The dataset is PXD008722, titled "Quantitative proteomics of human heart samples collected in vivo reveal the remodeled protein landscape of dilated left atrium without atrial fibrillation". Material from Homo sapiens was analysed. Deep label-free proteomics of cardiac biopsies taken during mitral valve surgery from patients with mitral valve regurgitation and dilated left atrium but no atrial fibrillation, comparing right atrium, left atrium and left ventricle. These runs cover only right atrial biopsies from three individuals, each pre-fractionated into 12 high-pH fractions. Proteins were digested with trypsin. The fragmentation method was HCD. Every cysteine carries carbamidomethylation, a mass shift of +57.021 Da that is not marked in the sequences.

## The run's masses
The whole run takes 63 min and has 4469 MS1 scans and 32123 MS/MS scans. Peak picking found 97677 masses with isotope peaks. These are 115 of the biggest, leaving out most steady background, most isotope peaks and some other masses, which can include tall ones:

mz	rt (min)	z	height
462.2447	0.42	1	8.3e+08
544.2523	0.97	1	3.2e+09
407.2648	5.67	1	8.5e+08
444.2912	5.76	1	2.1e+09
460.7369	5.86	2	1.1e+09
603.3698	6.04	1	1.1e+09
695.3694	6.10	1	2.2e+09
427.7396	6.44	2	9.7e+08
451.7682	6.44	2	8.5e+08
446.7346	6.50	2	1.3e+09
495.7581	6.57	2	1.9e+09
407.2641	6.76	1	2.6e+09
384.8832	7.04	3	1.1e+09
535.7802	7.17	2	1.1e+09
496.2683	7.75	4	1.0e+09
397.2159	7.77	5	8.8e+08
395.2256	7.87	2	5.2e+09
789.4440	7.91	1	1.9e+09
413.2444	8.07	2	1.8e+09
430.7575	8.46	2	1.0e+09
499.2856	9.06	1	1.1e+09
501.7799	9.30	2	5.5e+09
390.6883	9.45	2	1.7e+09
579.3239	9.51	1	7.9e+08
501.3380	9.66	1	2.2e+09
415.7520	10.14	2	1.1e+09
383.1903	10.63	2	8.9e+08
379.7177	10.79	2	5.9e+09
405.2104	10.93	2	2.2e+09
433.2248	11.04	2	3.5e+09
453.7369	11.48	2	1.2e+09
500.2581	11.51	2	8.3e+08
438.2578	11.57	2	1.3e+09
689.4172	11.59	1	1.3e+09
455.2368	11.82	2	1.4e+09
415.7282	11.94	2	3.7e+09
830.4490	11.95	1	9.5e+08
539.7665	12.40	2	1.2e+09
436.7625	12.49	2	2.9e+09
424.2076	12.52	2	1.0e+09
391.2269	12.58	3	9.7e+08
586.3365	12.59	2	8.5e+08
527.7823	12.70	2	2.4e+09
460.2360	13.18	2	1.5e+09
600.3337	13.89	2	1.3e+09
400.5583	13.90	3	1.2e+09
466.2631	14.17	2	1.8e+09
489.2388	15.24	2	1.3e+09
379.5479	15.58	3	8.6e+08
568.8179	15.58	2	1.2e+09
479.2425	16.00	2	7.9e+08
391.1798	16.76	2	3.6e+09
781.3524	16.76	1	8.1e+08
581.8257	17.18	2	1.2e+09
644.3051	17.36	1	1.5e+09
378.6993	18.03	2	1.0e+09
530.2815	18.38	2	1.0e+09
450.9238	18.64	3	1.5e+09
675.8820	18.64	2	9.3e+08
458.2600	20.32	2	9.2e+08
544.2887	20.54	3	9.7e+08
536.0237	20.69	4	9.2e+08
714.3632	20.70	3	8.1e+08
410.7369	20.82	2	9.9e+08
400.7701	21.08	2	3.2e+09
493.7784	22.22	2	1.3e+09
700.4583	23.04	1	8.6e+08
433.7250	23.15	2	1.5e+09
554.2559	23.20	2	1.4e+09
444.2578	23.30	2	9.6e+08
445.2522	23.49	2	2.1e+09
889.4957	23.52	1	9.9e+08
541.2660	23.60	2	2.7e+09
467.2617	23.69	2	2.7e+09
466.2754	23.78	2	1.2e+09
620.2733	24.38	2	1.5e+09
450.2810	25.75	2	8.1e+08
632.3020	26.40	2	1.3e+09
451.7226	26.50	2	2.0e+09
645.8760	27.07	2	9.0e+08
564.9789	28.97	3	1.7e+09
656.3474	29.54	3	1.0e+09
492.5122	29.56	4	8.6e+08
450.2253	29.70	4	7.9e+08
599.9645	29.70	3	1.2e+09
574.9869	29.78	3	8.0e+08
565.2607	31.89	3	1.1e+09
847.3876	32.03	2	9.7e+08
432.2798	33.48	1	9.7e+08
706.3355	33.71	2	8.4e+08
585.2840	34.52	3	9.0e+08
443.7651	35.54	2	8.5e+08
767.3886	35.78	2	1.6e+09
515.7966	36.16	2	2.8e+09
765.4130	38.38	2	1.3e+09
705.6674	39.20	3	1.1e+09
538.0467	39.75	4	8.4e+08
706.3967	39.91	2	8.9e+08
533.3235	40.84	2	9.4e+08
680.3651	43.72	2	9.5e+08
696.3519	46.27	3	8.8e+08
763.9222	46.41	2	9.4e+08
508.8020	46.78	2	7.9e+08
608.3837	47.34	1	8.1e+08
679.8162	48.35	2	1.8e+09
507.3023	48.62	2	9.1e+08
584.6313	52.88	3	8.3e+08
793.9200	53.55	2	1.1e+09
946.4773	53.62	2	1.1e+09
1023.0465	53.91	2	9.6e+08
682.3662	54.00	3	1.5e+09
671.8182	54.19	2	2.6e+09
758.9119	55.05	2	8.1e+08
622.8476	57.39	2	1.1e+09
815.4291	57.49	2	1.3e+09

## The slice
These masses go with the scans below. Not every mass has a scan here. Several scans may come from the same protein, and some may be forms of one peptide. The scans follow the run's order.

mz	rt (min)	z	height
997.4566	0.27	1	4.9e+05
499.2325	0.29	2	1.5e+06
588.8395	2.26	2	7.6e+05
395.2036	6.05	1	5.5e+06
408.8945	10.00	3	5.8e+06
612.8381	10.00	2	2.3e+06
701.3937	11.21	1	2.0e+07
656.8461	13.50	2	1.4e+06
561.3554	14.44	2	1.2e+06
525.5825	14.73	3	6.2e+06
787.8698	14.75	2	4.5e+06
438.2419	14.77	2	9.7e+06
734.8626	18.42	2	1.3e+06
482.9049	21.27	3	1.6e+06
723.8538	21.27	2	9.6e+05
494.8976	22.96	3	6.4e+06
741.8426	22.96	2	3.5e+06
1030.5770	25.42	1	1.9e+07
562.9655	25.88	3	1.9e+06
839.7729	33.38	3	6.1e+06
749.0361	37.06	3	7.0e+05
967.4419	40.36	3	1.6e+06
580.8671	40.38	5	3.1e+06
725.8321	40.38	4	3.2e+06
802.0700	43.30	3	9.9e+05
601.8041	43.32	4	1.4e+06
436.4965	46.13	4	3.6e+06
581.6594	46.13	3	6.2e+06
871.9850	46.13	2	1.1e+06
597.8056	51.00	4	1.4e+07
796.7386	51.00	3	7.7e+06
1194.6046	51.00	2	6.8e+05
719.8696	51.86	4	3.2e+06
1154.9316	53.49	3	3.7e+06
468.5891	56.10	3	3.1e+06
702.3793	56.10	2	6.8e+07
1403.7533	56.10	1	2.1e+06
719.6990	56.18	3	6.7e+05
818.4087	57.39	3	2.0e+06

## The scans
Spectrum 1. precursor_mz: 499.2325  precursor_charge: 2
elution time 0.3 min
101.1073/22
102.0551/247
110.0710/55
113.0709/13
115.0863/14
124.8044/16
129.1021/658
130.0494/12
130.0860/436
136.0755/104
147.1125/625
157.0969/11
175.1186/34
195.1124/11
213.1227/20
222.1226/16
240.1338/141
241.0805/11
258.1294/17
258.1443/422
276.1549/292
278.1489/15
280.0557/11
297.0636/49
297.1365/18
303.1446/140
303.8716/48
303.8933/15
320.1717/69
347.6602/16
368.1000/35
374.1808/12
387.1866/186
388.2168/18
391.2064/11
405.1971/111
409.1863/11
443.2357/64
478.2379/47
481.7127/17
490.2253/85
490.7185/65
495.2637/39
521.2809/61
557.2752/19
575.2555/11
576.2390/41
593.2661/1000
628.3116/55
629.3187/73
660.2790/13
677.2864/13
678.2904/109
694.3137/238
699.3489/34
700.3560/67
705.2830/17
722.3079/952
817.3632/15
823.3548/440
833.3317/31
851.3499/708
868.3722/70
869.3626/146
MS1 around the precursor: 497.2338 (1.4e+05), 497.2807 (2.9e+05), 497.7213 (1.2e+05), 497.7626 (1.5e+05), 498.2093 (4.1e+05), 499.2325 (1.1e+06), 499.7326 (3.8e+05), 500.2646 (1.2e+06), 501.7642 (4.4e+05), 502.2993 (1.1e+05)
Putative peptide: YRASDEEK
Estimated confidence: secure, 99%
Not ruled out: nothing close
Matched peaks:
y1 +K	147.1125
y2 +E	276.1549
y3 +E	405.1971
y6 +ASD	678.2904
b2 +YR	320.1717
b3 +A	391.2064
b4 +S	478.2379
b5 +D	593.2661
b5++	297.1365
b6 +E	722.3079
b7 +E	851.3499
y1-H2O	129.1021
y1-NH3	130.0860
y2-H2O	258.1443
y3-H2O	387.1866
y6-H2O	660.2790
y7-NH3	817.3632
y7-NH3++	409.1863
b2-NH3	303.1446
b3-NH3	374.1808
b5-H2O	575.2555
b5-NH3	576.2390
b6-NH3	705.2830
b7-H2O	833.3317
a6	694.3137
a7	823.3548
p-H2O++	490.2253
p-NH3++	490.7185
K immonium	101.1073
E immonium	102.0551
Y immonium	136.0755

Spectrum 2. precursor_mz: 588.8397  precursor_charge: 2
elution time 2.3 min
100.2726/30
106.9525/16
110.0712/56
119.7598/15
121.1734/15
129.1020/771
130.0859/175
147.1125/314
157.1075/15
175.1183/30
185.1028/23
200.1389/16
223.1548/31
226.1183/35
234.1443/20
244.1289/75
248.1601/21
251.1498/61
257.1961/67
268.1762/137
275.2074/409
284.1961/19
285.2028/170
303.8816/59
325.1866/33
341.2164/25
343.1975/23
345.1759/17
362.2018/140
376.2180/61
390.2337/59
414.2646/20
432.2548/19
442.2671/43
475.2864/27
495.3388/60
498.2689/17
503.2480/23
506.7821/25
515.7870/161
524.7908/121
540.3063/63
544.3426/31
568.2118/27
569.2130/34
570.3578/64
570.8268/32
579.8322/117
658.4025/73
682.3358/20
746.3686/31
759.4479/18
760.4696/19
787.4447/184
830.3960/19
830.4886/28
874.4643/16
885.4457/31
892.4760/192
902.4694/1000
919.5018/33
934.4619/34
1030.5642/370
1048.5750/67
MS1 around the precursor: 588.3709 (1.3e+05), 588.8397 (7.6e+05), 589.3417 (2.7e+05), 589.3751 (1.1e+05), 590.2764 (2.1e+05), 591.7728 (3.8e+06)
Putative peptide: KRPIYEDKK
Estimated confidence: secure, 99%
Not ruled out: nothing close
Matched peaks:
y1 +K	147.1125
y2 +K	275.2074
y3 +D	390.2337
y5 +YE	682.3358
y7 +PI	892.4760
y8 +R	1048.5750
y8++	524.7908
b2 +KR	285.2028
b4 +PI	495.3388
b5 +Y	658.4025
b6 +E	787.4447
b7 +D	902.4694
b8 +K	1030.5642
b8++	515.7870
y1-H2O	129.1020
y1-NH3	130.0859
y2-H2O	257.1961
y7-H2O	874.4643
b2-NH3	268.1762
b7-NH3	885.4457
b8-H2O++	506.7821
a6	759.4479
p-H2O++	579.8322
int DK	244.1289
int PIYE	503.2480
int PIYEDK	746.3686

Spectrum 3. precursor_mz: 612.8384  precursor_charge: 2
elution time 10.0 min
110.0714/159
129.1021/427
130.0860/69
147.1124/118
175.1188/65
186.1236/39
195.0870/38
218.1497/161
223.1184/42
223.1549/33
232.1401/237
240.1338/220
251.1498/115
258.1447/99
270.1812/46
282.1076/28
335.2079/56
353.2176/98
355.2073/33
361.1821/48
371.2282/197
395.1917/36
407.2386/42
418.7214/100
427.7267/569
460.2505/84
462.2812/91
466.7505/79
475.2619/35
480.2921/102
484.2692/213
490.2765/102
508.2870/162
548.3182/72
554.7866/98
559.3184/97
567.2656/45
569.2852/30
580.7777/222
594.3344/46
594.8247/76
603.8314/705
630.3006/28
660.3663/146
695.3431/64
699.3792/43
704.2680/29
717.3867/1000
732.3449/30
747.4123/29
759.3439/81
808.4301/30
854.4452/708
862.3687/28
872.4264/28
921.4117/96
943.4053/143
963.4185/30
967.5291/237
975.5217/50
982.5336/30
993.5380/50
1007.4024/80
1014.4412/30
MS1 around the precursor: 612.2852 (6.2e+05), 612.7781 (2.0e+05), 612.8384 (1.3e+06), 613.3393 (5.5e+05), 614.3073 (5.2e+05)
Putative peptide: EKLHGTVVEGR
Estimated confidence: secure, 99%
Not ruled out: nothing close
Matched peaks:
y1 +R	175.1188
y2 +G	232.1401
y3 +E	361.1821
y4 +V	460.2505
y5 +V	559.3184
y6 +T	660.3663
y7 +G	717.3867
y8 +H	854.4452
y8++	427.7267
y9 +L	967.5291
y9++	484.2692
y10++ +K	548.3182
b2 +EK	258.1447
b3 +L	371.2282
b4 +H	508.2870
b9	993.5380
y7-H2O	699.3792
y8-H2O++	418.7214
y9-H2O++	475.2619
b2-H2O	240.1338
b3-H2O	353.2176
b4-H2O	490.2765
b7-H2O	747.4123
b9-H2O	975.5217
a4	480.2921
p-H2O++	603.8314
int HG	195.0870
int LH-CO	223.1549
int LH	251.1498
H immonium	110.0714

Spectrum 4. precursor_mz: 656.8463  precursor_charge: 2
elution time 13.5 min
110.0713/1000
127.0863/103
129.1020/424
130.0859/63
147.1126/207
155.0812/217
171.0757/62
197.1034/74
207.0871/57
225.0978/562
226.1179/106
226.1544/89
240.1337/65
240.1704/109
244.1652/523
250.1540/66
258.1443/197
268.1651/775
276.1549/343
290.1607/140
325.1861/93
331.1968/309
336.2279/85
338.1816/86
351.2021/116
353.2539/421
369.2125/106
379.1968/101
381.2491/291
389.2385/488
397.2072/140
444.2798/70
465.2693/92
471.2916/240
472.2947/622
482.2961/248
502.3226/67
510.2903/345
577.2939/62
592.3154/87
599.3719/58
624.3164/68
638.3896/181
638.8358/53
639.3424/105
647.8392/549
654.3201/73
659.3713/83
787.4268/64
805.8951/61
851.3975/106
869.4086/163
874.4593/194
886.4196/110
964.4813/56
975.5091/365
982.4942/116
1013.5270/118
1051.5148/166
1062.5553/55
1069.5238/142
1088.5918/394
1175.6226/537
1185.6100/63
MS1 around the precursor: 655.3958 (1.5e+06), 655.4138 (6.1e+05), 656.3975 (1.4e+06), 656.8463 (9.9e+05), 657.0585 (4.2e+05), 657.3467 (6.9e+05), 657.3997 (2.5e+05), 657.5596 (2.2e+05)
Putative peptide: HSLTSQSQISPK
Estimated confidence: secure, 99%
Not ruled out: nothing close
Matched peaks:
y1 +K	147.1126
y2 +P	244.1652
y3 +S	331.1968
y4 +I	444.2798
y6 +SQ	659.3713
y7 +Q	787.4268
y8 +S	874.4593
y9 +T	975.5091
y10 +L	1088.5918
y11 +S	1175.6226
b2 +HS	225.0978
b3 +L	338.1816
b6 +TSQ	654.3201
b8 +SQ	869.4086
b9 +I	982.4942
b10 +S	1069.5238
y1-H2O	129.1020
y1-NH3	130.0859
y2-H2O	226.1544
b2-H2O	207.0871
b8-H2O	851.3975
b9-H2O	964.4813
b10-H2O	1051.5148
a2	197.1034
p-H2O++	647.8392
H immonium	110.0713

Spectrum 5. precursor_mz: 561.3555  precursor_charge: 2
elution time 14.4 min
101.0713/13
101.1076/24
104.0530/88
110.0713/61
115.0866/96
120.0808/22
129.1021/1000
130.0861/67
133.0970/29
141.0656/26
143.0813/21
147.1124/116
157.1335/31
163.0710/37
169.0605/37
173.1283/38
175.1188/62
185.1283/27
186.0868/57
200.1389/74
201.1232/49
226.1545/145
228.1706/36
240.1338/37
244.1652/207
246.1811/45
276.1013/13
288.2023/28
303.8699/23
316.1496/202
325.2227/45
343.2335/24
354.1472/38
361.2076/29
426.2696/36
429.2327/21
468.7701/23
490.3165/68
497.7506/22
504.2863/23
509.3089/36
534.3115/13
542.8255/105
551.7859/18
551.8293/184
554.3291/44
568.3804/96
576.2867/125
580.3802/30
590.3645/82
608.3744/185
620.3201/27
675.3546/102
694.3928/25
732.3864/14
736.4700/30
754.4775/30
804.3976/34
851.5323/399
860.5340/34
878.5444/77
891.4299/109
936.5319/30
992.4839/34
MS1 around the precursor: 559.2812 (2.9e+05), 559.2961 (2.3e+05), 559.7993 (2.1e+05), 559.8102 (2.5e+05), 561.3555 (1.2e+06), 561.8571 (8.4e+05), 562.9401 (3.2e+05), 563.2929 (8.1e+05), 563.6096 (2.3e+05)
Putative peptide: AAKPSVPKVPK
Estimated confidence: secure, 99%
Not ruled out: nothing close
Matched peaks:
y1 +K	147.1124
y2 +P	244.1652
y3 +V	343.2335
y5 +PK	568.3804
y7 +SV	754.4775
y8 +P	851.5323
y8++	426.2696
y9++ +K	490.3165
b2 +AA	143.0813
b6	554.3291
b9 +PKV	878.5444
y1-H2O	129.1021
y1-NH3	130.0861
y2-H2O	226.1545
y3-H2O	325.2227
y7-H2O	736.4700
b9-H2O	860.5340
a2	115.0866
int PSVPK	509.3089
int PSVPKV	608.3744
K immonium	101.1076

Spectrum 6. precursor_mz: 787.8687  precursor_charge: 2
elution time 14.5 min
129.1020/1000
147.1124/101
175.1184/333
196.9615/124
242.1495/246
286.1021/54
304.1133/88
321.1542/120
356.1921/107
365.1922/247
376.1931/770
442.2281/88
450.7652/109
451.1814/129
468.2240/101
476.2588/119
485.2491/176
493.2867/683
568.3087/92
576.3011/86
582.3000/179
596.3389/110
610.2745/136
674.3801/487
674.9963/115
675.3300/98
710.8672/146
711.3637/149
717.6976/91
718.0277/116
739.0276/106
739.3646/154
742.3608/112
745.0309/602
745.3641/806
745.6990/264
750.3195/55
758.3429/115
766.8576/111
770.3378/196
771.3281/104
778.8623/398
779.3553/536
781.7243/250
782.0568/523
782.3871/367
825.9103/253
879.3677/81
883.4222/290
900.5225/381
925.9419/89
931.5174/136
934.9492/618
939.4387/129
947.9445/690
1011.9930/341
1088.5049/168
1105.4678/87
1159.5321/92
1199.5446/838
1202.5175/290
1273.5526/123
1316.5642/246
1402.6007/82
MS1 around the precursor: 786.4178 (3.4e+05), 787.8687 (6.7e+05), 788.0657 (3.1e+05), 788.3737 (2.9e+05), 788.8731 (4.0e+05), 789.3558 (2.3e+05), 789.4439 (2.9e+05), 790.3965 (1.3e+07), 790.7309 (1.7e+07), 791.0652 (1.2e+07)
Putative peptide: LQNPSREVCDNSR
Estimated confidence: secure, 99%
Not ruled out: nothing close
Matched peaks:
y1 +R	175.1184
y3 +NS	376.1931
y6 +VCD	750.3195
y7 +E	879.3677
y10++ +PSR	610.2745
b2 +LQ	242.1495
b3 +N	356.1921
b10	1199.5446
y9-NH3	1105.4678
y10-NH3	1202.5175
y11-NH3	1316.5642
p-H2O++	778.8623
p-NH3++	779.3553

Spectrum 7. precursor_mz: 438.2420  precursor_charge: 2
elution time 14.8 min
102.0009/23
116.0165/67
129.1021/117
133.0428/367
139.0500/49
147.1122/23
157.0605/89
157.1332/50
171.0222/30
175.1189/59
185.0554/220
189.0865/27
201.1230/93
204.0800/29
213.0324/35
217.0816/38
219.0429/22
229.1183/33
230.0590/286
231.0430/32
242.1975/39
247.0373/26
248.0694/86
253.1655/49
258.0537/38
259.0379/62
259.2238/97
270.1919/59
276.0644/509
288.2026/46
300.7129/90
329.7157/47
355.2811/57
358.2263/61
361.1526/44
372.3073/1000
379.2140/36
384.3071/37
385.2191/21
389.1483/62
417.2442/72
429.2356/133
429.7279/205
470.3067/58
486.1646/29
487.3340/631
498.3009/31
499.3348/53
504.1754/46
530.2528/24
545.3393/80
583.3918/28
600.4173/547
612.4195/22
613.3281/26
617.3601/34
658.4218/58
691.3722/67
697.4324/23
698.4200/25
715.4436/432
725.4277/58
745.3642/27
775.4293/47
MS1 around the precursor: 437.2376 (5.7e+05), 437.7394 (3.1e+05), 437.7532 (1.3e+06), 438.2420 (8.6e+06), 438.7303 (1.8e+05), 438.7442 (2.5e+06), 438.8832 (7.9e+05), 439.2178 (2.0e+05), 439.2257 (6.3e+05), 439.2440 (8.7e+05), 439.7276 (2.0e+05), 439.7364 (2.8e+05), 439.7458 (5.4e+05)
Putative peptide: CDIALKR
Estimated confidence: favoured, 80%
Not ruled out: nothing close
Matched peaks:
y1 +R	175.1189
y4 +ALK	487.3340
y5 +I	600.4173
y5++	300.7129
y6 +D	715.4436
y6++	358.2263
b2 +CD	276.0644
b3 +I	389.1483
y4-NH3	470.3067
y5-NH3	583.3918
y6-H2O	697.4324
y6-NH3	698.4200
b2-H2O	258.0537
a1	133.0428
a2	248.0694
a3	361.1526
p-H2O++	429.2356
p-NH3++	429.7279
int DI-CO	201.1230
int DI	229.1183

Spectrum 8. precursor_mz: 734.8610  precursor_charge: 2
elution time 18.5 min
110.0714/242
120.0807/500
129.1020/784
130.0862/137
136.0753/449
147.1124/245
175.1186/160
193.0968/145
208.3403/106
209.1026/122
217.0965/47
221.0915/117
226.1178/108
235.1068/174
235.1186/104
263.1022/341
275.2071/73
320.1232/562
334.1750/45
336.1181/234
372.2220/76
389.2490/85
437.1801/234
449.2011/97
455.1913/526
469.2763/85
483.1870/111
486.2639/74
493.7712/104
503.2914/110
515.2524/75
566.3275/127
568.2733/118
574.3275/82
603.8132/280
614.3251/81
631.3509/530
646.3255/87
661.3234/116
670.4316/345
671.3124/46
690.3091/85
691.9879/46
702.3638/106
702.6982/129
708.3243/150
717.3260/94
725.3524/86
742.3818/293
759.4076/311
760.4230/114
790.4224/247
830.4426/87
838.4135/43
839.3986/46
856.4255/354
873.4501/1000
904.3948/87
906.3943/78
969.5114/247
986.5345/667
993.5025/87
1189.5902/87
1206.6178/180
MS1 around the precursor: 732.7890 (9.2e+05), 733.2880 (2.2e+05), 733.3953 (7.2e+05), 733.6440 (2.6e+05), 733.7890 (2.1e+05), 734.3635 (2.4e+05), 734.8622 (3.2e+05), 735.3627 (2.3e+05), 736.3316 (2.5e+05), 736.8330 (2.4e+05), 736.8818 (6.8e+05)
Putative peptide: FDGYLNQGANNKK
Estimated confidence: secure, 99%
Not ruled out: nothing close
Matched peaks:
y1 +K	147.1124
y2 +K	275.2071
y3 +N	389.2490
y4 +N	503.2914
y5 +A	574.3275
y6 +G	631.3509
y7 +Q	759.4076
y8 +N	873.4501
y9 +L	986.5345
y9++	493.7712
y11 +GY	1206.6178
y11++	603.8132
y12++ +D	661.3234
b2 +FD	263.1022
b3 +G	320.1232
b4 +Y	483.1870
y1-H2O	129.1020
y1-NH3	130.0862
y3-NH3	372.2220
y4-NH3	486.2639
y6-NH3	614.3251
y7-NH3	742.3818
y8-NH3	856.4255
y9-NH3	969.5114
y11-NH3	1189.5902
a2	235.1068
a4	455.1913
int GY-CO	193.0968
int GY	221.0915
int GYL	334.1750
int DGY	336.1181
int DGYL	449.2011
F immonium	120.0807
Y immonium	136.0753

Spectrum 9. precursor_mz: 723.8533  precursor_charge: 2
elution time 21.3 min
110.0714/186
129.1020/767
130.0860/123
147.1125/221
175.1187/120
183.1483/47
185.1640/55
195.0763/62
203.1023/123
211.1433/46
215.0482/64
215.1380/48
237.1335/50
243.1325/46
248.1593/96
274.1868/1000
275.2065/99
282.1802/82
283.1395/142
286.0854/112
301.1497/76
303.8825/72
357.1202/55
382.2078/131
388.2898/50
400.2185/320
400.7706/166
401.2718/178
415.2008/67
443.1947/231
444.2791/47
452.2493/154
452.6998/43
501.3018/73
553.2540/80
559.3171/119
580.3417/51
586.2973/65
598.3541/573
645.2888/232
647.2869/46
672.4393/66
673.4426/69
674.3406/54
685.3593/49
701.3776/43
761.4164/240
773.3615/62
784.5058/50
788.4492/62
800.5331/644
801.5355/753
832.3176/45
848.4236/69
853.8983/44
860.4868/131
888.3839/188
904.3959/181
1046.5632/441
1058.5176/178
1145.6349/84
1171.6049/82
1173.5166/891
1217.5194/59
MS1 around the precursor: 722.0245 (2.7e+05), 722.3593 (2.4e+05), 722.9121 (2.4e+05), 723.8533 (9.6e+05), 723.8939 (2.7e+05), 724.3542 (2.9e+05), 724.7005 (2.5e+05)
Putative peptide: IVECRDDGIDVR
Estimated confidence: probable, 90%
Not ruled out: nothing close
Matched peaks:
y1 +R	175.1187
y2 +V	274.1868
y5 +GID	559.3171
y6 +D	674.3406
y9++ +CRD	553.2540
b6	773.3615
b7 +D	888.3839
b10 +GID	1173.5166
y10-NH3	1217.5194
a2	185.1640
Another precursor seems to contribute: GDKVWVYPPEKK/2 at m/z 723.39, with y1 147.1125, y2 275.2065, b3 301.1497, b4 400.2185, y4 501.3018, b5 586.2973, y5 598.3541, b6 685.3593, y6 761.4164, b7 848.4236, y7 860.4868, y8 1046.5632, y9 1145.6349

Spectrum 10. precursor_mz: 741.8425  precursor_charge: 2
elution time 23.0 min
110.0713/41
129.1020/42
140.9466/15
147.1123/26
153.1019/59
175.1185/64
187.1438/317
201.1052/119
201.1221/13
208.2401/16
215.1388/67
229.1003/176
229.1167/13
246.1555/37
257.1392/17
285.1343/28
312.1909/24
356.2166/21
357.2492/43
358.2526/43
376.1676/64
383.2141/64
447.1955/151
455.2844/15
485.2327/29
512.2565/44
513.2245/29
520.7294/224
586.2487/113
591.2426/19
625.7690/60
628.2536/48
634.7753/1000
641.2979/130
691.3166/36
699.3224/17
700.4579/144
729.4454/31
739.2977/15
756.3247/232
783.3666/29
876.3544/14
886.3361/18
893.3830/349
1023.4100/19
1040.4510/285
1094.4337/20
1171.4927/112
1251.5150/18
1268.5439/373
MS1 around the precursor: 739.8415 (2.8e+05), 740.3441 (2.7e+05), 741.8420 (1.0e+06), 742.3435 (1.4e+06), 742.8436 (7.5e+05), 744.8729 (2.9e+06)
Putative peptide: TLPMFHDEEHAR
Estimated confidence: secure, 99%
Not ruled out: nothing close
Matched peaks:
y1 +R	175.1185
y2 +A	246.1555
y3 +H	383.2141
y4 +E	512.2565
y5 +E	641.2979
y6 +D	756.3247
y7 +H	893.3830
y7++	447.1955
y8 +F	1040.4510
y8++	520.7294
y9 +M	1171.4927
y9++	586.2487
y10 +P	1268.5439
y10++	634.7753
y11++ +L	691.3166
b2 +TL	215.1388
b3 +P	312.1909
y6-NH3	739.2977
y7-NH3	876.3544
y10-NH3	1251.5150
y10-H2O++	625.7690
a2	187.1438
int PM-CO	201.1052
int PM	229.1003
int FH-CO	257.1392
int FH	285.1343
int PMF	376.1676
int PMFH	513.2245
int PMFHD	628.2536
H immonium	110.0713

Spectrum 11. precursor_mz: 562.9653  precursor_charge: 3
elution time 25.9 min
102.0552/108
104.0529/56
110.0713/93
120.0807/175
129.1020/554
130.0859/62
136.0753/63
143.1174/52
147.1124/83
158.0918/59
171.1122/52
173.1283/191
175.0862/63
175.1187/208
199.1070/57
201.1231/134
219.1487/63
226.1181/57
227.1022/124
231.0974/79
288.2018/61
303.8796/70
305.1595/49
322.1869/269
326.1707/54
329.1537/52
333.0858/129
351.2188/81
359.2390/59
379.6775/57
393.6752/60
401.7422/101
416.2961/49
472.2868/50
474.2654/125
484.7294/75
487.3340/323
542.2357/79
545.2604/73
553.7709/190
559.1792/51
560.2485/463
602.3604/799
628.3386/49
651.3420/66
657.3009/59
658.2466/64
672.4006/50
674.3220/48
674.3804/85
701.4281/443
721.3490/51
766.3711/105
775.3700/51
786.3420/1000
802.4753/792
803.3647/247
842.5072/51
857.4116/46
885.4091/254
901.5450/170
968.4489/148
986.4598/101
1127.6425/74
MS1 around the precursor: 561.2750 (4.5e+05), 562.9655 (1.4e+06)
Putative peptide: KVCGDPEVTVDALRK
Estimated confidence: secure, 99%
Not ruled out: nothing close
Matched peaks:
y1 +K	147.1124
y3 +LR	416.2961
y4 +A	487.3340
y5 +D	602.3604
y6 +V	701.4281
y6++	351.2188
y7 +T	802.4753
y7++	401.7422
y8 +V	901.5450
y10 +PE	1127.6425
b5	560.2485
b6 +P	657.3009
b6++	329.1537
b7 +E	786.3420
b7++	393.6752
b8 +V	885.4091
b9 +T	986.4598
y1-H2O	129.1020
y1-NH3	130.0859
b5-H2O	542.2357
b9-H2O	968.4489
b9-H2O++	484.7294
a8	857.4116
int VT-CO	173.1283
int PE-CO	199.1070
int VT	201.1231
int PE	227.1022
int PEV	326.1707
int CGD	333.0858
E immonium	102.0552

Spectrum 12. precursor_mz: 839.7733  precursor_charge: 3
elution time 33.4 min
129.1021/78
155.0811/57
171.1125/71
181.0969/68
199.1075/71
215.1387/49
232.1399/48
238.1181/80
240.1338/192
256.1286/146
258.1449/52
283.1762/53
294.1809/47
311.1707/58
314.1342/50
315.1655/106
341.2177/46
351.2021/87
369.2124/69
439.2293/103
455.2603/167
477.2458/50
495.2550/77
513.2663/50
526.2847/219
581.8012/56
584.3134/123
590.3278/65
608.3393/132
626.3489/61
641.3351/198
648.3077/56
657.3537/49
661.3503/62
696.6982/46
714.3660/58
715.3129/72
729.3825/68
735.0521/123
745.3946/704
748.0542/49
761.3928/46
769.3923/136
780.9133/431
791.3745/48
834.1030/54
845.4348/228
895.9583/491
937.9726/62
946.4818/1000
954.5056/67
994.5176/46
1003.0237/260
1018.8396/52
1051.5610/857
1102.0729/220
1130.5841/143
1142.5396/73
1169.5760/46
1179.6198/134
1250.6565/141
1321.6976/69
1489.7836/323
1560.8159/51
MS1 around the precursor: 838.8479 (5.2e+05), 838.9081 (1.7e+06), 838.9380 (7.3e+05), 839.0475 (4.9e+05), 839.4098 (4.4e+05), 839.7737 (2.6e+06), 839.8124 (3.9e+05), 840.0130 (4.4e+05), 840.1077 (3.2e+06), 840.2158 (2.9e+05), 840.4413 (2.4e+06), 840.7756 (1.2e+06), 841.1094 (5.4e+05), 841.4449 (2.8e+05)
Putative peptide: GSLGPTLTTEAPAAAQPGKQGPPGTGR
Estimated confidence: secure, 99%
Not ruled out: nothing close
Matched peaks:
y2 +GR	232.1399
y6	584.3134
y7 +G	641.3351
y8 +Q	769.3923
y10 +GK	954.5056
y11 +P	1051.5610
y11++	526.2847
y12 +Q	1179.6198
y13 +A	1250.6565
y14 +A	1321.6976
y14++	661.3503
y16 +PA	1489.7836
y16++	745.3946
y17 +A	1560.8159
y17++	780.9133
y18++ +E	845.4348
y19++ +T	895.9583
y20++ +T	946.4818
y21++ +L	1003.0237
y23++ +PT	1102.0729
y24++ +G	1130.5841
b3 +GSL	258.1449
b4 +G	315.1655
b6 +PT	513.2663
b7 +L	626.3489
y12-NH3++	581.8012
y20-NH3++	937.9726
y21-NH3++	994.5176
b3-H2O	240.1338
b6-H2O	495.2550
b7-H2O	608.3393
p-NH3+++	834.1030
int GP	155.0811
int LG	171.1125
int PT-H2O	181.0969
int PT	199.1075
int TL	215.1387
int GPT-H2O	238.1181
int GPT	256.1286
int PGK	283.1762
int APAA	311.1707
int LGPT	369.2124
int PAAAQ	439.2293

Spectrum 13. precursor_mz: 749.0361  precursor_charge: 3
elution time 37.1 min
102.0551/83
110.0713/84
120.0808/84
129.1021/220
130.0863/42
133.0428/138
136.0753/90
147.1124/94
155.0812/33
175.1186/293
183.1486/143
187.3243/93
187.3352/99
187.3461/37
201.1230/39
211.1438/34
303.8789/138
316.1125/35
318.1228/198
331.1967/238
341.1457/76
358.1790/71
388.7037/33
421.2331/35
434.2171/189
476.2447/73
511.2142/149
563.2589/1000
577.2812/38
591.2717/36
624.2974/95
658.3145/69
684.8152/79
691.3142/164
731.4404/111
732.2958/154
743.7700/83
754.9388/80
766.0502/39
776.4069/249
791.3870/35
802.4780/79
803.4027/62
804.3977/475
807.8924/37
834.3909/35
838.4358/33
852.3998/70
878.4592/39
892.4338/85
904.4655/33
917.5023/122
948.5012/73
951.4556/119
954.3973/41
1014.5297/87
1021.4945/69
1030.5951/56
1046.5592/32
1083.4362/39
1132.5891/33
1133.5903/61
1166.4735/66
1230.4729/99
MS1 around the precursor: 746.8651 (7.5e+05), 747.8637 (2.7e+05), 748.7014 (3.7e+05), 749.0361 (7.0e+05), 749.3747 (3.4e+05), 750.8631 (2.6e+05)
Putative peptide: AWDAHVTAVCSQDASELVRK at M+2
Estimated confidence: probable, 90%
Not ruled out: nothing close
Matched peaks:
y1 +K	147.1124
y6	731.4404
y7 +A	802.4780
y8 +D	917.5023
y10 +SQ	1132.5891
b8	852.3998
b9 +V	951.4556
y1-H2O	129.1021
y1-NH3	130.0863
b8-H2O	834.3909
E immonium	102.0551
H immonium	110.0713
C(cam) immonium	133.0428
y10 isotope	1133.5903

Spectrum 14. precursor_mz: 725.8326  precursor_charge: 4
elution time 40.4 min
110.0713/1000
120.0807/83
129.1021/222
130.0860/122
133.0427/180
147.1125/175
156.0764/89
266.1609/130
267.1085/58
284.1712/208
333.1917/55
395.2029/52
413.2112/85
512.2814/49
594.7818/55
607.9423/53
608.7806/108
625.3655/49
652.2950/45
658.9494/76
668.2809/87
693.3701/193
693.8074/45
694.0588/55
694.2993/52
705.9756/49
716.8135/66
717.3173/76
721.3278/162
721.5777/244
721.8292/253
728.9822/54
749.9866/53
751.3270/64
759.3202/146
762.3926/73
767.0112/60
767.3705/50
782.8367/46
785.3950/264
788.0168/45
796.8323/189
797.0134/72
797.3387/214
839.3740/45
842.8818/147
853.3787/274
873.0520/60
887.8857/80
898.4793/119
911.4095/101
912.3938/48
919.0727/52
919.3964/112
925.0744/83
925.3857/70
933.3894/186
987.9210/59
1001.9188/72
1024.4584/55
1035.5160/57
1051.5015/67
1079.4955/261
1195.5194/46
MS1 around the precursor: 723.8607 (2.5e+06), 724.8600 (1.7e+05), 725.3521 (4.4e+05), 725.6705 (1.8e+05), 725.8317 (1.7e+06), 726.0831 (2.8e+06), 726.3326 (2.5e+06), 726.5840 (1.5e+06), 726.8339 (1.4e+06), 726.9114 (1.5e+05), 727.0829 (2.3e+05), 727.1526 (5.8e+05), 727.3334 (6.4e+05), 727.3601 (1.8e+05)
Putative peptide: LREFFCPEHSECICHICLVEHK
Estimated confidence: secure, 99%
Not ruled out: nothing close
Matched peaks:
y1 +K	147.1125
y2 +H	284.1712
y3 +E	413.2112
y4 +V	512.2814
y5 +L	625.3655
y6 +C	785.3950
y7 +I	898.4793
y13++	842.8818
y14++ +H	911.4095
y14+++	607.9423
y16++ +PE	1024.4584
b5	693.3701
b8 +CPE	1079.4955
b9++ +H	608.7806
b10++ +S	652.2950
b11++ +E	716.8135
b12++ +C	796.8323
b13++ +I	853.3787
b14++ +C	933.3894
b15++ +H	1001.9188
b15+++	668.2809
b16+++ +I	705.9756
b17+++ +C	759.3202
b18+++ +L	797.0134
b20+++ +VE	873.0520
y1-H2O	129.1021
y1-NH3	130.0860
y2-H2O	266.1609
y3-H2O	395.2029
a8	1051.5015
p-H2O++++	721.3278
p-NH3++++	721.5777
int EH	267.1085
H immonium	110.0713
F immonium	120.0807
C(cam) immonium	133.0427
b11++ isotope	717.3173
p-NH3++++ isotope	721.8292
b12++ isotope	797.3387

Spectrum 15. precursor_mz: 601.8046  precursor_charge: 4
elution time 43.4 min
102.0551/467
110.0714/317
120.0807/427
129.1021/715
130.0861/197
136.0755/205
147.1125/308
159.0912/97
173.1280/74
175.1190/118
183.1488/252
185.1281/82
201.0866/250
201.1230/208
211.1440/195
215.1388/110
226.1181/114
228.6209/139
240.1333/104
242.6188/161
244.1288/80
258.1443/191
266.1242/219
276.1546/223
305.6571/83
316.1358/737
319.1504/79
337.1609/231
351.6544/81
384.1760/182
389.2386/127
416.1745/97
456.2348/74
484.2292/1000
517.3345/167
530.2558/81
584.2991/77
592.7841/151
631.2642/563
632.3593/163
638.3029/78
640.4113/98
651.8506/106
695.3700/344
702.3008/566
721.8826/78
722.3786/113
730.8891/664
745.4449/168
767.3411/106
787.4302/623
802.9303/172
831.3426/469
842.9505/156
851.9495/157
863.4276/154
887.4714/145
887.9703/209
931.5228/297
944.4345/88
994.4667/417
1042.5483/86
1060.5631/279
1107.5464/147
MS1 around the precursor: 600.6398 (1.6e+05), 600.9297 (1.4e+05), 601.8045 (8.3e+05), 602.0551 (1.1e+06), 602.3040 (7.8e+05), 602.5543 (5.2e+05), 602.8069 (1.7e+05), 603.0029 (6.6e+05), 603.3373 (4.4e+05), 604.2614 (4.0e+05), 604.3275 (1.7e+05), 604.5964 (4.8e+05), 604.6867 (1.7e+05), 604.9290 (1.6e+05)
Putative peptide: HQAFM(+15.99)AELASNKEWLDKIEK
Estimated confidence: secure, 99%
Not ruled out: nothing close
Matched peaks:
y1 +K	147.1125
y2 +E	276.1546
y3 +I	389.2386
y4 +K	517.3345
y5 +D	632.3593
y6 +L	745.4449
y7 +W	931.5228
y8 +E	1060.5631
y10++ +NK	651.8506
y11++ +S	695.3700
y12++ +A	730.8891
y13++ +L	787.4302
y14++ +E	851.9495
y15++ +A	887.4714
b2 +HQ	266.1242
b3 +A	337.1609
b4 +F	484.2292
b4++	242.6188
b5 +M(+15.99)	631.2642
b5++	316.1358
b6 +A	702.3008
b6++	351.6544
b7 +E	831.3426
b7++	416.1745
b8 +L	944.4345
y1-H2O	129.1021
y1-NH3	130.0861
y2-H2O	258.1443
y8-H2O	1042.5483
y12-H2O++	721.8826
y12-NH3++	722.3786
y14-H2O++	842.9505
b3-H2O	319.1504
b6-CH4SO	638.3029
b7-CH4SO	767.3411
a4	456.2348
int LA	185.1281
int AE	201.0866
int DK	244.1288
E immonium	102.0551
H immonium	110.0714
F immonium	120.0807
W immonium	159.0912
y15++ isotope	887.9703

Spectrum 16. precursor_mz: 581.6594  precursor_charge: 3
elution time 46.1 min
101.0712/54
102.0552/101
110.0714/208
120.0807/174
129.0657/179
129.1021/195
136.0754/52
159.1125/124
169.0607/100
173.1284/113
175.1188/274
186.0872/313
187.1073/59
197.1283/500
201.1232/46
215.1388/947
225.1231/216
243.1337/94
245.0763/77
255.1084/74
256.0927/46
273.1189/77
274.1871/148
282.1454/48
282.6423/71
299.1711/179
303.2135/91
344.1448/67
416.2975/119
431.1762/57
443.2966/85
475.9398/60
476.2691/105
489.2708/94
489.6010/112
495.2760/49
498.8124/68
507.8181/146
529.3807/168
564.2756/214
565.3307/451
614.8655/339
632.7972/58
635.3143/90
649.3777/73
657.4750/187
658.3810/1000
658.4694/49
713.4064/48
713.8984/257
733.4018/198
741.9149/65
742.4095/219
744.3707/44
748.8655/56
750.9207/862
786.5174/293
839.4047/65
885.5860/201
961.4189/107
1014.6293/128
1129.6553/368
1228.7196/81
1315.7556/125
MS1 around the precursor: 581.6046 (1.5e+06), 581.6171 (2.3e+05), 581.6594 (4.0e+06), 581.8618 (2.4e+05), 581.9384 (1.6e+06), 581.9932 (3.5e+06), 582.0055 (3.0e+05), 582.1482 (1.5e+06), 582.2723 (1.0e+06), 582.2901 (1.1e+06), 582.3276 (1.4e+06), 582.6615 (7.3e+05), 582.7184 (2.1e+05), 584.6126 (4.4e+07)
Putative peptide: EIGQSVDEVEKLIKR
Estimated confidence: secure, 99%
Not ruled out: nothing close
Matched peaks:
y1 +R	175.1188
y2 +K	303.2135
y3 +I	416.2975
y4 +L	529.3807
y5 +K	657.4750
y6 +E	786.5174
y7 +V	885.5860
y7++	443.2966
y8 +E	1014.6293
y8++	507.8181
y9 +D	1129.6553
y9++	565.3307
y10 +V	1228.7196
y10++	614.8655
y11 +S	1315.7556
y11++	658.3810
y13++ +GQ	750.9207
b2 +EI	243.1337
y8-H2O++	498.8124
y11-H2O++	649.3777
y12-H2O++	713.4064
y12-NH3++	713.8984
y13-H2O++	741.9149
y13-NH3++	742.4095
b2-H2O	225.1231
b3-H2O	282.1454
a1	102.0552
a2	215.1388
int SV-CO	159.1125
int GQ	186.0872
int SV	187.1073
int DE	245.0763
int GQS-H2O	255.1084
int GQS	273.1189
int IGQ	299.1711
int VDE	344.1448
int SVDE	431.1762
Q immonium	101.0712

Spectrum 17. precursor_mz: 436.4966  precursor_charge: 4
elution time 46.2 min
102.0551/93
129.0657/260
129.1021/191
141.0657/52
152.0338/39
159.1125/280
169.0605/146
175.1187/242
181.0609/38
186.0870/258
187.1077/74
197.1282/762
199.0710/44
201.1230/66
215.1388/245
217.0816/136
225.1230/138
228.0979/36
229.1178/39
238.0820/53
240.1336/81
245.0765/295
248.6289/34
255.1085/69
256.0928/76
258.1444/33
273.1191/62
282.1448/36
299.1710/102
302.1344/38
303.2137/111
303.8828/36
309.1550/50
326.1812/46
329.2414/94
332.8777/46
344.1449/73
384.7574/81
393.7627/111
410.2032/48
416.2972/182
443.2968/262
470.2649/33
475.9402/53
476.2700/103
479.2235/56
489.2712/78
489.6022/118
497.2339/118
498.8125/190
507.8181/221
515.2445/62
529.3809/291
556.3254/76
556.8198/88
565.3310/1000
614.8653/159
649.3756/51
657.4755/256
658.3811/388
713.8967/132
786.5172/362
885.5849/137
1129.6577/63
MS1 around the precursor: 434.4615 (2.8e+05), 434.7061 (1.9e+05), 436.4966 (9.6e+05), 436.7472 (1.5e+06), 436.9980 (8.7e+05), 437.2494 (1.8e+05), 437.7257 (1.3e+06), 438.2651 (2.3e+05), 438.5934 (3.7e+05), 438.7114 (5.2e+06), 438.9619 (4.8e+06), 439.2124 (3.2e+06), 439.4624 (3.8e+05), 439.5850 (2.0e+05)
The same neutral mass as scan 16, at another charge and at about the same time. Shared peaks include that scan's y6, y7, y7++, y8++, y9, y9++, y10++ and y11++.
Putative peptide: EIGQSVDEVEKLIKR
Estimated confidence: secure, 99%
Not ruled out: nothing close
Matched peaks:
y1 +R	175.1187
y2 +K	303.2137
y3 +I	416.2972
y4 +L	529.3809
y5 +K	657.4755
y5++	329.2414
y6 +E	786.5172
y6++	393.7627
y7 +V	885.5849
y7++	443.2968
y8++ +E	507.8181
y9 +D	1129.6577
y9++	565.3310
y10++ +V	614.8653
y11++ +S	658.3811
b5	515.2445
y6-H2O++	384.7574
y8-H2O++	498.8125
y9-H2O++	556.3254
y9-NH3++	556.8198
y11-H2O++	649.3756
y12-NH3++	713.8967
b2-H2O	225.1230
b3-H2O	282.1448
b4-H2O	410.2032
b5-H2O	497.2339
a1	102.0551
a2	215.1388
int SV-CO	159.1125
int GQ	186.0870
int SV	187.1077
int EV-CO	201.1230
int DE-CO	217.0816
int EV	229.1178
int EK-H2O	240.1336
int DE	245.0765
int GQS-H2O	255.1085
int EK	258.1444
int GQS	273.1191
int IGQ	299.1710
int SVD	302.1344
int VDE	344.1449

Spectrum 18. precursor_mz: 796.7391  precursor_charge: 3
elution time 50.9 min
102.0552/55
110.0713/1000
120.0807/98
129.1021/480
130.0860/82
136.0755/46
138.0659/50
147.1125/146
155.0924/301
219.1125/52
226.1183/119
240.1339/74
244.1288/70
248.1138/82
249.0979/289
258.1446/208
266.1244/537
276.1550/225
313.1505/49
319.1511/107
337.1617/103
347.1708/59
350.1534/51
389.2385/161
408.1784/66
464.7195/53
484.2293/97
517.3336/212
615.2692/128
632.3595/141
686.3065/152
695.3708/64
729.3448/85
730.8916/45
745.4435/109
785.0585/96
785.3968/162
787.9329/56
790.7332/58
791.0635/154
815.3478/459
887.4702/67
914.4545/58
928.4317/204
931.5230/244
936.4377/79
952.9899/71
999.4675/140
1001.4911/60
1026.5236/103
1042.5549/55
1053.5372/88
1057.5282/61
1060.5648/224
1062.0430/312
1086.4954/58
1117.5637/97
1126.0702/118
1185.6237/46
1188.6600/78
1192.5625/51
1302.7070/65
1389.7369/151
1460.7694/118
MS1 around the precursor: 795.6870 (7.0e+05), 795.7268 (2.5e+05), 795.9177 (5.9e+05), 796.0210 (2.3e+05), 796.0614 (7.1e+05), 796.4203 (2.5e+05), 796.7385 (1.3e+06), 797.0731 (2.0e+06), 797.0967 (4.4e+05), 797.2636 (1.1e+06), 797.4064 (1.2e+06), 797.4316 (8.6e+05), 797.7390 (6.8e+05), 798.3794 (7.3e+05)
Compared with scan 15, the neutral mass is about 15.99 Da lighter. The peaks in common include scan 15's y4, y5, y6, y7, y8, y11++, y12++ and y15++. Moved by the same mass, divided by the ion's charge: that scan's b5 to 615.2692, b6 to 686.3065, b7 to 815.3478, b7++ to 408.1784, b8 to 928.4317.
Putative peptide: HQAFMAELASNKEWLDKIEK
Estimated confidence: secure, 99%
Not ruled out: nothing close
Matched peaks:
y1 +K	147.1125
y2 +E	276.1550
y3 +I	389.2385
y4 +K	517.3336
y5 +D	632.3595
y6 +L	745.4435
y7 +W	931.5230
y8 +E	1060.5648
y9 +K	1188.6600
y10 +N	1302.7070
y11 +S	1389.7369
y11++	695.3708
y12 +A	1460.7694
y12++	730.8916
y15++ +AEL	887.4702
y16++ +M	952.9899
y17++ +F	1026.5236
y18++ +A	1062.0430
y19++ +Q	1126.0702
b2 +HQ	266.1244
b3 +A	337.1617
b4 +F	484.2293
b5 +M	615.2692
b6 +A	686.3065
b7 +E	815.3478
b7++	408.1784
b8 +L	928.4317
b8++	464.7195
b9 +A	999.4675
b10 +S	1086.4954
b13++ +NKE	729.3448
b16++ +WLD	936.4377
y1-H2O	129.1021
y1-NH3	130.0860
y2-H2O	258.1446
y8-H2O	1042.5549
y18-NH3++	1053.5372
y19-NH3++	1117.5637
b2-H2O	248.1138
b2-NH3	249.0979
b3-H2O	319.1511
p-H2O+++	790.7332
p-NH3+++	791.0635
int AF	219.1125
int DK	244.1288
int QAF	347.1708
int AFM	350.1534
E immonium	102.0552
H immonium	110.0713
F immonium	120.0807

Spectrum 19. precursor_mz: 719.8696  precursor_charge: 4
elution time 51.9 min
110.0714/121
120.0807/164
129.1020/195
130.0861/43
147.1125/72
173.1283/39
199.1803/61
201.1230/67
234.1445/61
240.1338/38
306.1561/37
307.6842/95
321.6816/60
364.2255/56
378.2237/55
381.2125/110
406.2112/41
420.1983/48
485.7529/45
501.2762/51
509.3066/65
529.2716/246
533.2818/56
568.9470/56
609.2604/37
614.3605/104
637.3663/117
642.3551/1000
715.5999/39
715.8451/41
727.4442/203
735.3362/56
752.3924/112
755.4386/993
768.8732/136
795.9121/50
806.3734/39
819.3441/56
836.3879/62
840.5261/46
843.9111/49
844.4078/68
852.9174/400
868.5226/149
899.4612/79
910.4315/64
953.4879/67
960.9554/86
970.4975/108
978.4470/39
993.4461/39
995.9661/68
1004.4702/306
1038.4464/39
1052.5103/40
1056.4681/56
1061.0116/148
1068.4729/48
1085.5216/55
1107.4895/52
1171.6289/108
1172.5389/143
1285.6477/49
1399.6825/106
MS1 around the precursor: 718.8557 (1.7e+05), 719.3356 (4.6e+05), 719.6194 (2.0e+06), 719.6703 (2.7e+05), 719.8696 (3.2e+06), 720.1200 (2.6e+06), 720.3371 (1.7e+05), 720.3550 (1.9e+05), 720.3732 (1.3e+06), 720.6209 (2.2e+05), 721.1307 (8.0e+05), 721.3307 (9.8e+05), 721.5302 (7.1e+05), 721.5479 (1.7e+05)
Putative peptide: GRESVLIISTDPAHNISDAFDQKFSK at M+1
Estimated confidence: secure, 99%
Not ruled out: nothing close
Matched peaks:
y1 +K	147.1125
y2 +S	234.1445
y3 +F	381.2125
y4 +K	509.3066
y5 +Q	637.3663
y6 +D	752.3924
y7 +F	899.4612
y8 +A	970.4975
y8++	485.7529
y9 +D	1085.5216
y11 +IS	1285.6477
y12 +N	1399.6825
y13++ +H	768.8732
y15++ +PA	852.9174
y15+++	568.9470
y16++ +D	910.4315
y17++ +T	960.9554
y18++ +S	1004.4702
y19++ +I	1061.0116
b5	529.2716
b6 +L	642.3551
b6++	321.6816
b7 +I	755.4386
b7++	378.2237
b8 +I	868.5226
b11 +STD	1171.6289
b15++	795.9121
b18++ +ISD	953.4879
y1-H2O	129.1020
y1-NH3	130.0861
y15-H2O++	843.9111
y15-NH3++	844.4078
y18-NH3++	995.9661
a5	501.2762
a6	614.3605
a7	727.4442
a8	840.5261
int IS-CO	173.1283
int IS	201.1230
int PAH	306.1561
int PAHN	420.1983
int PAHNI	533.2818
H immonium	110.0714
F immonium	120.0807

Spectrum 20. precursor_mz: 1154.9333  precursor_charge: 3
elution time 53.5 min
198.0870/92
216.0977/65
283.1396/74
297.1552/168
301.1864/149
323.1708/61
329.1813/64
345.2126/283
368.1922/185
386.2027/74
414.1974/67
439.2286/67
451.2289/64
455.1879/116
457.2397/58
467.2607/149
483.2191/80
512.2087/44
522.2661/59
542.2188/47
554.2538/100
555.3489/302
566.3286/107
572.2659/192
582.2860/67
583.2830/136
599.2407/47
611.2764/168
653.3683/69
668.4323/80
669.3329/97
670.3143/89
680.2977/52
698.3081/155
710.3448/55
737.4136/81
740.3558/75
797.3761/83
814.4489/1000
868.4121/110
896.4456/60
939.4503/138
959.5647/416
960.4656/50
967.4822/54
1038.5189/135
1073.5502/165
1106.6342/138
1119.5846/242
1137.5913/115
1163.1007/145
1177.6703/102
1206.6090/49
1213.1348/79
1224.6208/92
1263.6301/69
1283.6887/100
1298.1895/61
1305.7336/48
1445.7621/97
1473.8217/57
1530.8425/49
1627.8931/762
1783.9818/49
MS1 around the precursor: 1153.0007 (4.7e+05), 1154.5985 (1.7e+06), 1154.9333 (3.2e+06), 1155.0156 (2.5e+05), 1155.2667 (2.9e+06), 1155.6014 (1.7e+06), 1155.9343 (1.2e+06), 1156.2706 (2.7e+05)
Putative peptide: ASGLGADPAQAVVSPGQGDGVPGPAQAFPGHLPLPTK at M+1
Estimated confidence: secure, 99%
Not ruled out: nothing close
Matched peaks:
y3 +PTK	345.2126
y5 +PL	555.3489
y6 +L	668.4323
y9 +PGH	959.5647
y10 +F	1106.6342
y11 +A	1177.6703
y12 +Q	1305.7336
y12++	653.3683
y14 +PA	1473.8217
y14++	737.4136
y15 +G	1530.8425
y16 +P	1627.8931
y16++	814.4489
y18 +GV	1783.9818
y23++	1119.5846
y24++ +S	1163.1007
y30++	1445.7621
b3 +ASG	216.0977
b4 +L	329.1813
b5 +G	386.2027
b6 +A	457.2397
b7 +D	572.2659
b9 +PA	740.3558
b10 +Q	868.4121
b11 +A	939.4503
b12 +V	1038.5189
b13 +V	1137.5913
b14 +S	1224.6208
b3-H2O	198.0870
b5-H2O	368.1922
b6-H2O	439.2286
b7-H2O	554.2538
b14-H2O	1206.6090
a4	301.1864
int PGQ	283.1396
int PAQ	297.1552
int PGPA	323.1708
int PGPAQ	451.2289
int PGQGD	455.1879
int PAQAV	467.2607
int PGQGDG	512.2087
int PGPAQA	522.2661
int PAQAVV	566.3286

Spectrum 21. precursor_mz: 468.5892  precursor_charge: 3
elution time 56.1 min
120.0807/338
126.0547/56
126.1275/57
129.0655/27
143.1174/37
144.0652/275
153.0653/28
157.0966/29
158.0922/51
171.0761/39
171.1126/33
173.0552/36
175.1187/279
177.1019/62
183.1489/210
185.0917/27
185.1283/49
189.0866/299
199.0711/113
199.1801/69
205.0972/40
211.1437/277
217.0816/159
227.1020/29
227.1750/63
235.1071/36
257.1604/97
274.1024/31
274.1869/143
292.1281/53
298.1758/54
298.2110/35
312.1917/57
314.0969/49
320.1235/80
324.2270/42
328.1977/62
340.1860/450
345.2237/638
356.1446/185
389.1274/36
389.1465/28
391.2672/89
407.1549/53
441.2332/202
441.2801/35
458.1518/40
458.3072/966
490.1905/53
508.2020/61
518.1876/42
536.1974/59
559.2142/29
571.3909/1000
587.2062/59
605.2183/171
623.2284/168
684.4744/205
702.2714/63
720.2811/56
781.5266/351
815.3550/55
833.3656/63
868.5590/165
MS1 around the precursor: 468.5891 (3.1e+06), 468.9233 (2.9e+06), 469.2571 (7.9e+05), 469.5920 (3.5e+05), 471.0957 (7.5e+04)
Putative peptide: DTDGFSPLLLAVR
Estimated confidence: secure, 99%
Not ruled out: nothing close
Matched peaks:
y1 +R	175.1187
y2 +V	274.1869
y3 +A	345.2237
y4 +L	458.3072
y5 +L	571.3909
y6 +L	684.4744
y7 +P	781.5266
y7++	391.2672
y8 +S	868.5590
b2 +DT	217.0816
b4 +DG	389.1274
b5 +F	536.1974
b6 +S	623.2284
b7 +P	720.2811
b8 +L	833.3656
y1-NH3	158.0922
y2-NH3	257.1604
y3-NH3	328.1977
y4-NH3	441.2801
b2-H2O	199.0711
b3-H2O	314.0969
b5-H2O	518.1876
b6-H2O	605.2183
b7-H2O	702.2714
b8-H2O	815.3550
a2	189.0866
a5	508.2020
int AV-CO	143.1174
int SP-CO	157.0966
int AV	171.1126
int DG	173.0552
int GF-CO	177.1019
int PL-CO	183.1489
int SP	185.0917
int LA	185.1283
int LL-CO	199.1801
int GF	205.0972
int PL	211.1437
int LL	227.1750
int FS	235.1071
int TDG	274.1024
int GFS	292.1281
int SPL	298.1758
int LLA	298.2110
int DGF	320.1235
int PLL	324.2270
int DGFS	407.1549
F immonium	120.0807

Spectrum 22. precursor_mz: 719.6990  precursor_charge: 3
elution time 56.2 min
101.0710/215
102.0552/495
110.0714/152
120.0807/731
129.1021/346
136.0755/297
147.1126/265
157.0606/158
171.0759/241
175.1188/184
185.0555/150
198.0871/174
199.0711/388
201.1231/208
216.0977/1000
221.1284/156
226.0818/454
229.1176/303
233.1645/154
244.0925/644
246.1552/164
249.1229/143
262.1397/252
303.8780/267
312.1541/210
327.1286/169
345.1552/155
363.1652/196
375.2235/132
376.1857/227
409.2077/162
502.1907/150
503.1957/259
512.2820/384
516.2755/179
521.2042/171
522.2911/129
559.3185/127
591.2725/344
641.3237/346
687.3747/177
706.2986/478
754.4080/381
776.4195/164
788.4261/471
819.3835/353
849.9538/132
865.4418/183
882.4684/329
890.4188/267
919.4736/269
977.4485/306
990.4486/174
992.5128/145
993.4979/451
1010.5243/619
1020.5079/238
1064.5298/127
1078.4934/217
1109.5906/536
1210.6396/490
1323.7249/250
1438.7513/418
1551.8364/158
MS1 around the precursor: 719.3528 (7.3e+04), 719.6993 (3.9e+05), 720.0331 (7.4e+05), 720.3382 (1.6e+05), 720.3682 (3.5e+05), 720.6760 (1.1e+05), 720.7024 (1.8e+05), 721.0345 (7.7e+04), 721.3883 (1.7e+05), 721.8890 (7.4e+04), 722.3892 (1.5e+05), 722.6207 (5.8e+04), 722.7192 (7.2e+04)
Putative peptide: NENTFLDLTVQQIEHLN(+0.98)K
Estimated confidence: secure, 99%
Not ruled out: nothing close
Matched peaks:
y1 +K	147.1126
y2 +N(+0.98)	262.1397
y3 +L	375.2235
y4 +H	512.2820
y5 +E	641.3237
y6 +I	754.4080
y7 +Q	882.4684
y8 +Q	1010.5243
y9 +V	1109.5906
y10 +T	1210.6396
y11 +L	1323.7249
y12 +D	1438.7513
y13 +L	1551.8364
y13++	776.4195
y14++ +F	849.9538
b2 +NE	244.0925
y1-H2O	129.1021
y7-NH3	865.4418
y8-H2O	992.5128
y8-NH3	993.4979
b2-H2O	226.0818
a2	216.0977
int TV	201.1231
int TF-CO	221.1284
int LD	229.1176
int TF	249.1229
int NTF-H2O	345.1552
int NTF	363.1652
int FLD	376.1857
Q immonium	101.0710
E immonium	102.0552
H immonium	110.0714
F immonium	120.0807

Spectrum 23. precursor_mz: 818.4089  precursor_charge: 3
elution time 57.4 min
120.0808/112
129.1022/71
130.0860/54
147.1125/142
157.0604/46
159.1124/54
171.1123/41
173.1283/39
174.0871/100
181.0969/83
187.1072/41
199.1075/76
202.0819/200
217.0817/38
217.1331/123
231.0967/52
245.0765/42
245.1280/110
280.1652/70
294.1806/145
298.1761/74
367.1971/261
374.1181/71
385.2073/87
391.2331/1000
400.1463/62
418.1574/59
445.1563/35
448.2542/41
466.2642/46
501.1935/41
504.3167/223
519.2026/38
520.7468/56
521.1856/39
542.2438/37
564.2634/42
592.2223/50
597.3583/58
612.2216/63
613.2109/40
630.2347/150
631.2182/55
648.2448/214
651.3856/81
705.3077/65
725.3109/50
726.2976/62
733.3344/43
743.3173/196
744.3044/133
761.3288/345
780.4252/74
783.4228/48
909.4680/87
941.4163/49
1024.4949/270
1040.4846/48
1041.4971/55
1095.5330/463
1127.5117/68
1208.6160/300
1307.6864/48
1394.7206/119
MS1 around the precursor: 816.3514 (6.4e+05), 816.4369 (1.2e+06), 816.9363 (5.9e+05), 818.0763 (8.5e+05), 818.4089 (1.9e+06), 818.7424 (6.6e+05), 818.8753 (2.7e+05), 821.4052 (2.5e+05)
Putative peptide: NSSETEIPTVSVLADEEFLPFK at M+1
Estimated confidence: secure, 99%
Not ruled out: nothing close
Matched peaks:
y1 +K	147.1125
y2 +F	294.1806
y3 +P	391.2331
y4 +L	504.3167
y5 +F	651.3856
y6 +E	780.4252
y7 +E	909.4680
y8 +D	1024.4949
y9 +A	1095.5330
y10 +L	1208.6160
y11 +V	1307.6864
y12 +S	1394.7206
b2 +NS	202.0819
b4 +SE	418.1574
b5 +T	519.2026
b6 +E	648.2448
b7 +I	761.3288
y1-H2O	129.1022
y1-NH3	130.0860
b4-H2O	400.1463
b5-H2O	501.1935
b6-H2O	630.2347
b6-NH3	631.2182
b7-H2O	743.3173
b7-NH3	744.3044
b9-H2O	941.4163
b10-H2O	1040.4846
b11-H2O	1127.5117
a2	174.0871
a7	733.3344
int VS-CO	159.1124
int PT-CO	171.1123
int PT-H2O	181.0969
int VS	187.1072
int PT	199.1075
int SE	217.0817
int PF-CO	217.1331
int ET	231.0967
int DE	245.0765
int PF	245.1280
int PTV-H2O	280.1652
int PTV	298.1761
int DEE	374.1181
int PTVS	385.2073
int ADEE	445.1563
int DEEF	521.1856
int PTVSVL	597.3583
F immonium	120.0808
b10-H2O isotope	1041.4971

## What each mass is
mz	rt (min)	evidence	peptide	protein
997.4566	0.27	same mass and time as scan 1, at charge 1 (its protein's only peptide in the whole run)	YRASDEEK	HDHD2 (rests on one peptide)
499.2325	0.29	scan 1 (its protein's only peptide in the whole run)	YRASDEEK	HDHD2 (rests on one peptide)
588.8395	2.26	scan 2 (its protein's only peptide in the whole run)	KRPIYEDKK	EIF5B (rests on one peptide)
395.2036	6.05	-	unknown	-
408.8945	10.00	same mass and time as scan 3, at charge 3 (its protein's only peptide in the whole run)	EKLHGTVVEGR	RBFOX1 (or a close relative) (rests on one peptide)
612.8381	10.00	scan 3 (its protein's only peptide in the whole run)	EKLHGTVVEGR	RBFOX1 (or a close relative) (rests on one peptide)
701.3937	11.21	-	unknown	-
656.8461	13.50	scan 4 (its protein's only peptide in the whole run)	HSLTSQSQISPK	CAPRIN2 (rests on one peptide)
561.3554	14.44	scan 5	AAKPSVPKVPK	H1-10
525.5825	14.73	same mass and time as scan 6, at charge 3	LQNPSREVCDNSR	STBD1
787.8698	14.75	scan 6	LQNPSREVCDNSR	STBD1
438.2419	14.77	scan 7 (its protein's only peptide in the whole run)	CDIALKR (uncertain)	ACTL7A, if the peptide is right (rests on one peptide)
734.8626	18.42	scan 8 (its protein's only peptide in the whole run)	FDGYLNQGANNKK	SLC27A4 (rests on one peptide)
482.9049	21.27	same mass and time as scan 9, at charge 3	IVECRDDGIDVR	HECTD3
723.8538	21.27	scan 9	IVECRDDGIDVR	HECTD3
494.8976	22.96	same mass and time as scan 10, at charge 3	TLPMFHDEEHAR	ASPG
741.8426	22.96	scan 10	TLPMFHDEEHAR	ASPG
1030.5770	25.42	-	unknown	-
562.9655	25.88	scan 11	KVCGDPEVTVDALRK	HECTD3
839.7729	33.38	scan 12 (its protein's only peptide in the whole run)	GSLGPTLTTEAPAAAQPGKQGPPGTGR	MYLK3 (rests on one peptide)
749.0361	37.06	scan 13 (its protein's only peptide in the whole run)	AWDAHVTAVCSQDASELVRK at M+2	RTN4IP1 (rests on one peptide)
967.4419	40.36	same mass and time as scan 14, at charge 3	LREFFCPEHSECICHICLVEHK	TRIM25
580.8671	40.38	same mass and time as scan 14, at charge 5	LREFFCPEHSECICHICLVEHK	TRIM25
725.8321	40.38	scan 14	LREFFCPEHSECICHICLVEHK	TRIM25
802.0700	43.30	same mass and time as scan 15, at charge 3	HQAFM(+15.99)AELASNKEWLDKIEK	SPTBN1
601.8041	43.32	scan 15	HQAFM(+15.99)AELASNKEWLDKIEK	SPTBN1
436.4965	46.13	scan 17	EIGQSVDEVEKLIKR	SPTBN1
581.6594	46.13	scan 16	EIGQSVDEVEKLIKR	SPTBN1
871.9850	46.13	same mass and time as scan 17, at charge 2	EIGQSVDEVEKLIKR	SPTBN1
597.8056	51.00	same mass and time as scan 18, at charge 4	HQAFMAELASNKEWLDKIEK	SPTBN1
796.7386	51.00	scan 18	HQAFMAELASNKEWLDKIEK	SPTBN1
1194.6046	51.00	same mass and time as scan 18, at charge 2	HQAFMAELASNKEWLDKIEK	SPTBN1
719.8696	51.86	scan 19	GRESVLIISTDPAHNISDAFDQKFSK at M+1	GET3
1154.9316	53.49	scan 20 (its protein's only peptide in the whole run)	ASGLGADPAQAVVSPGQGDGVPGPAQAFPGHLPLPTK at M+1	MYLK3 (rests on one peptide)
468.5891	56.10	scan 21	DTDGFSPLLLAVR	ASPG
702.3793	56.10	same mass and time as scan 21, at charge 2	DTDGFSPLLLAVR	ASPG
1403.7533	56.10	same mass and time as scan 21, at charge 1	DTDGFSPLLLAVR	ASPG
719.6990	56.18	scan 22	NENTFLDLTVQQIEHLN(+0.98)K	UGP2
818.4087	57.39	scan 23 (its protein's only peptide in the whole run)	NSSETEIPTVSVLADEEFLPFK at M+1	NDUFAF5 (rests on one peptide)

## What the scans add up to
- Scans 9 and 11: 2 peptides of E3 ubiquitin-protein ligase HECTD3 (HECTD3, Q5T447). These scans cover residues 353-364 and 742-756 of its 861 residues.
- Scans 10 and 21: 2 peptides of 60 kDa lysophospholipase (ASPG, Q86U10). These scans cover residues 41-52 and 464-476 of its 573 residues.
- Scans 12 and 20: 2 peptides of Myosin light chain kinase 3 (MYLK3, Q32MK0). These scans cover residues 209-245 and 354-380 of its 819 residues.
- Scans 15, 16, 17 and 18: 2 peptides of Spectrin beta chain, non-erythrocytic 1 (SPTBN1, Q01082). These scans cover residues 1316-1335 and 2044-2058 of its 2364 residues.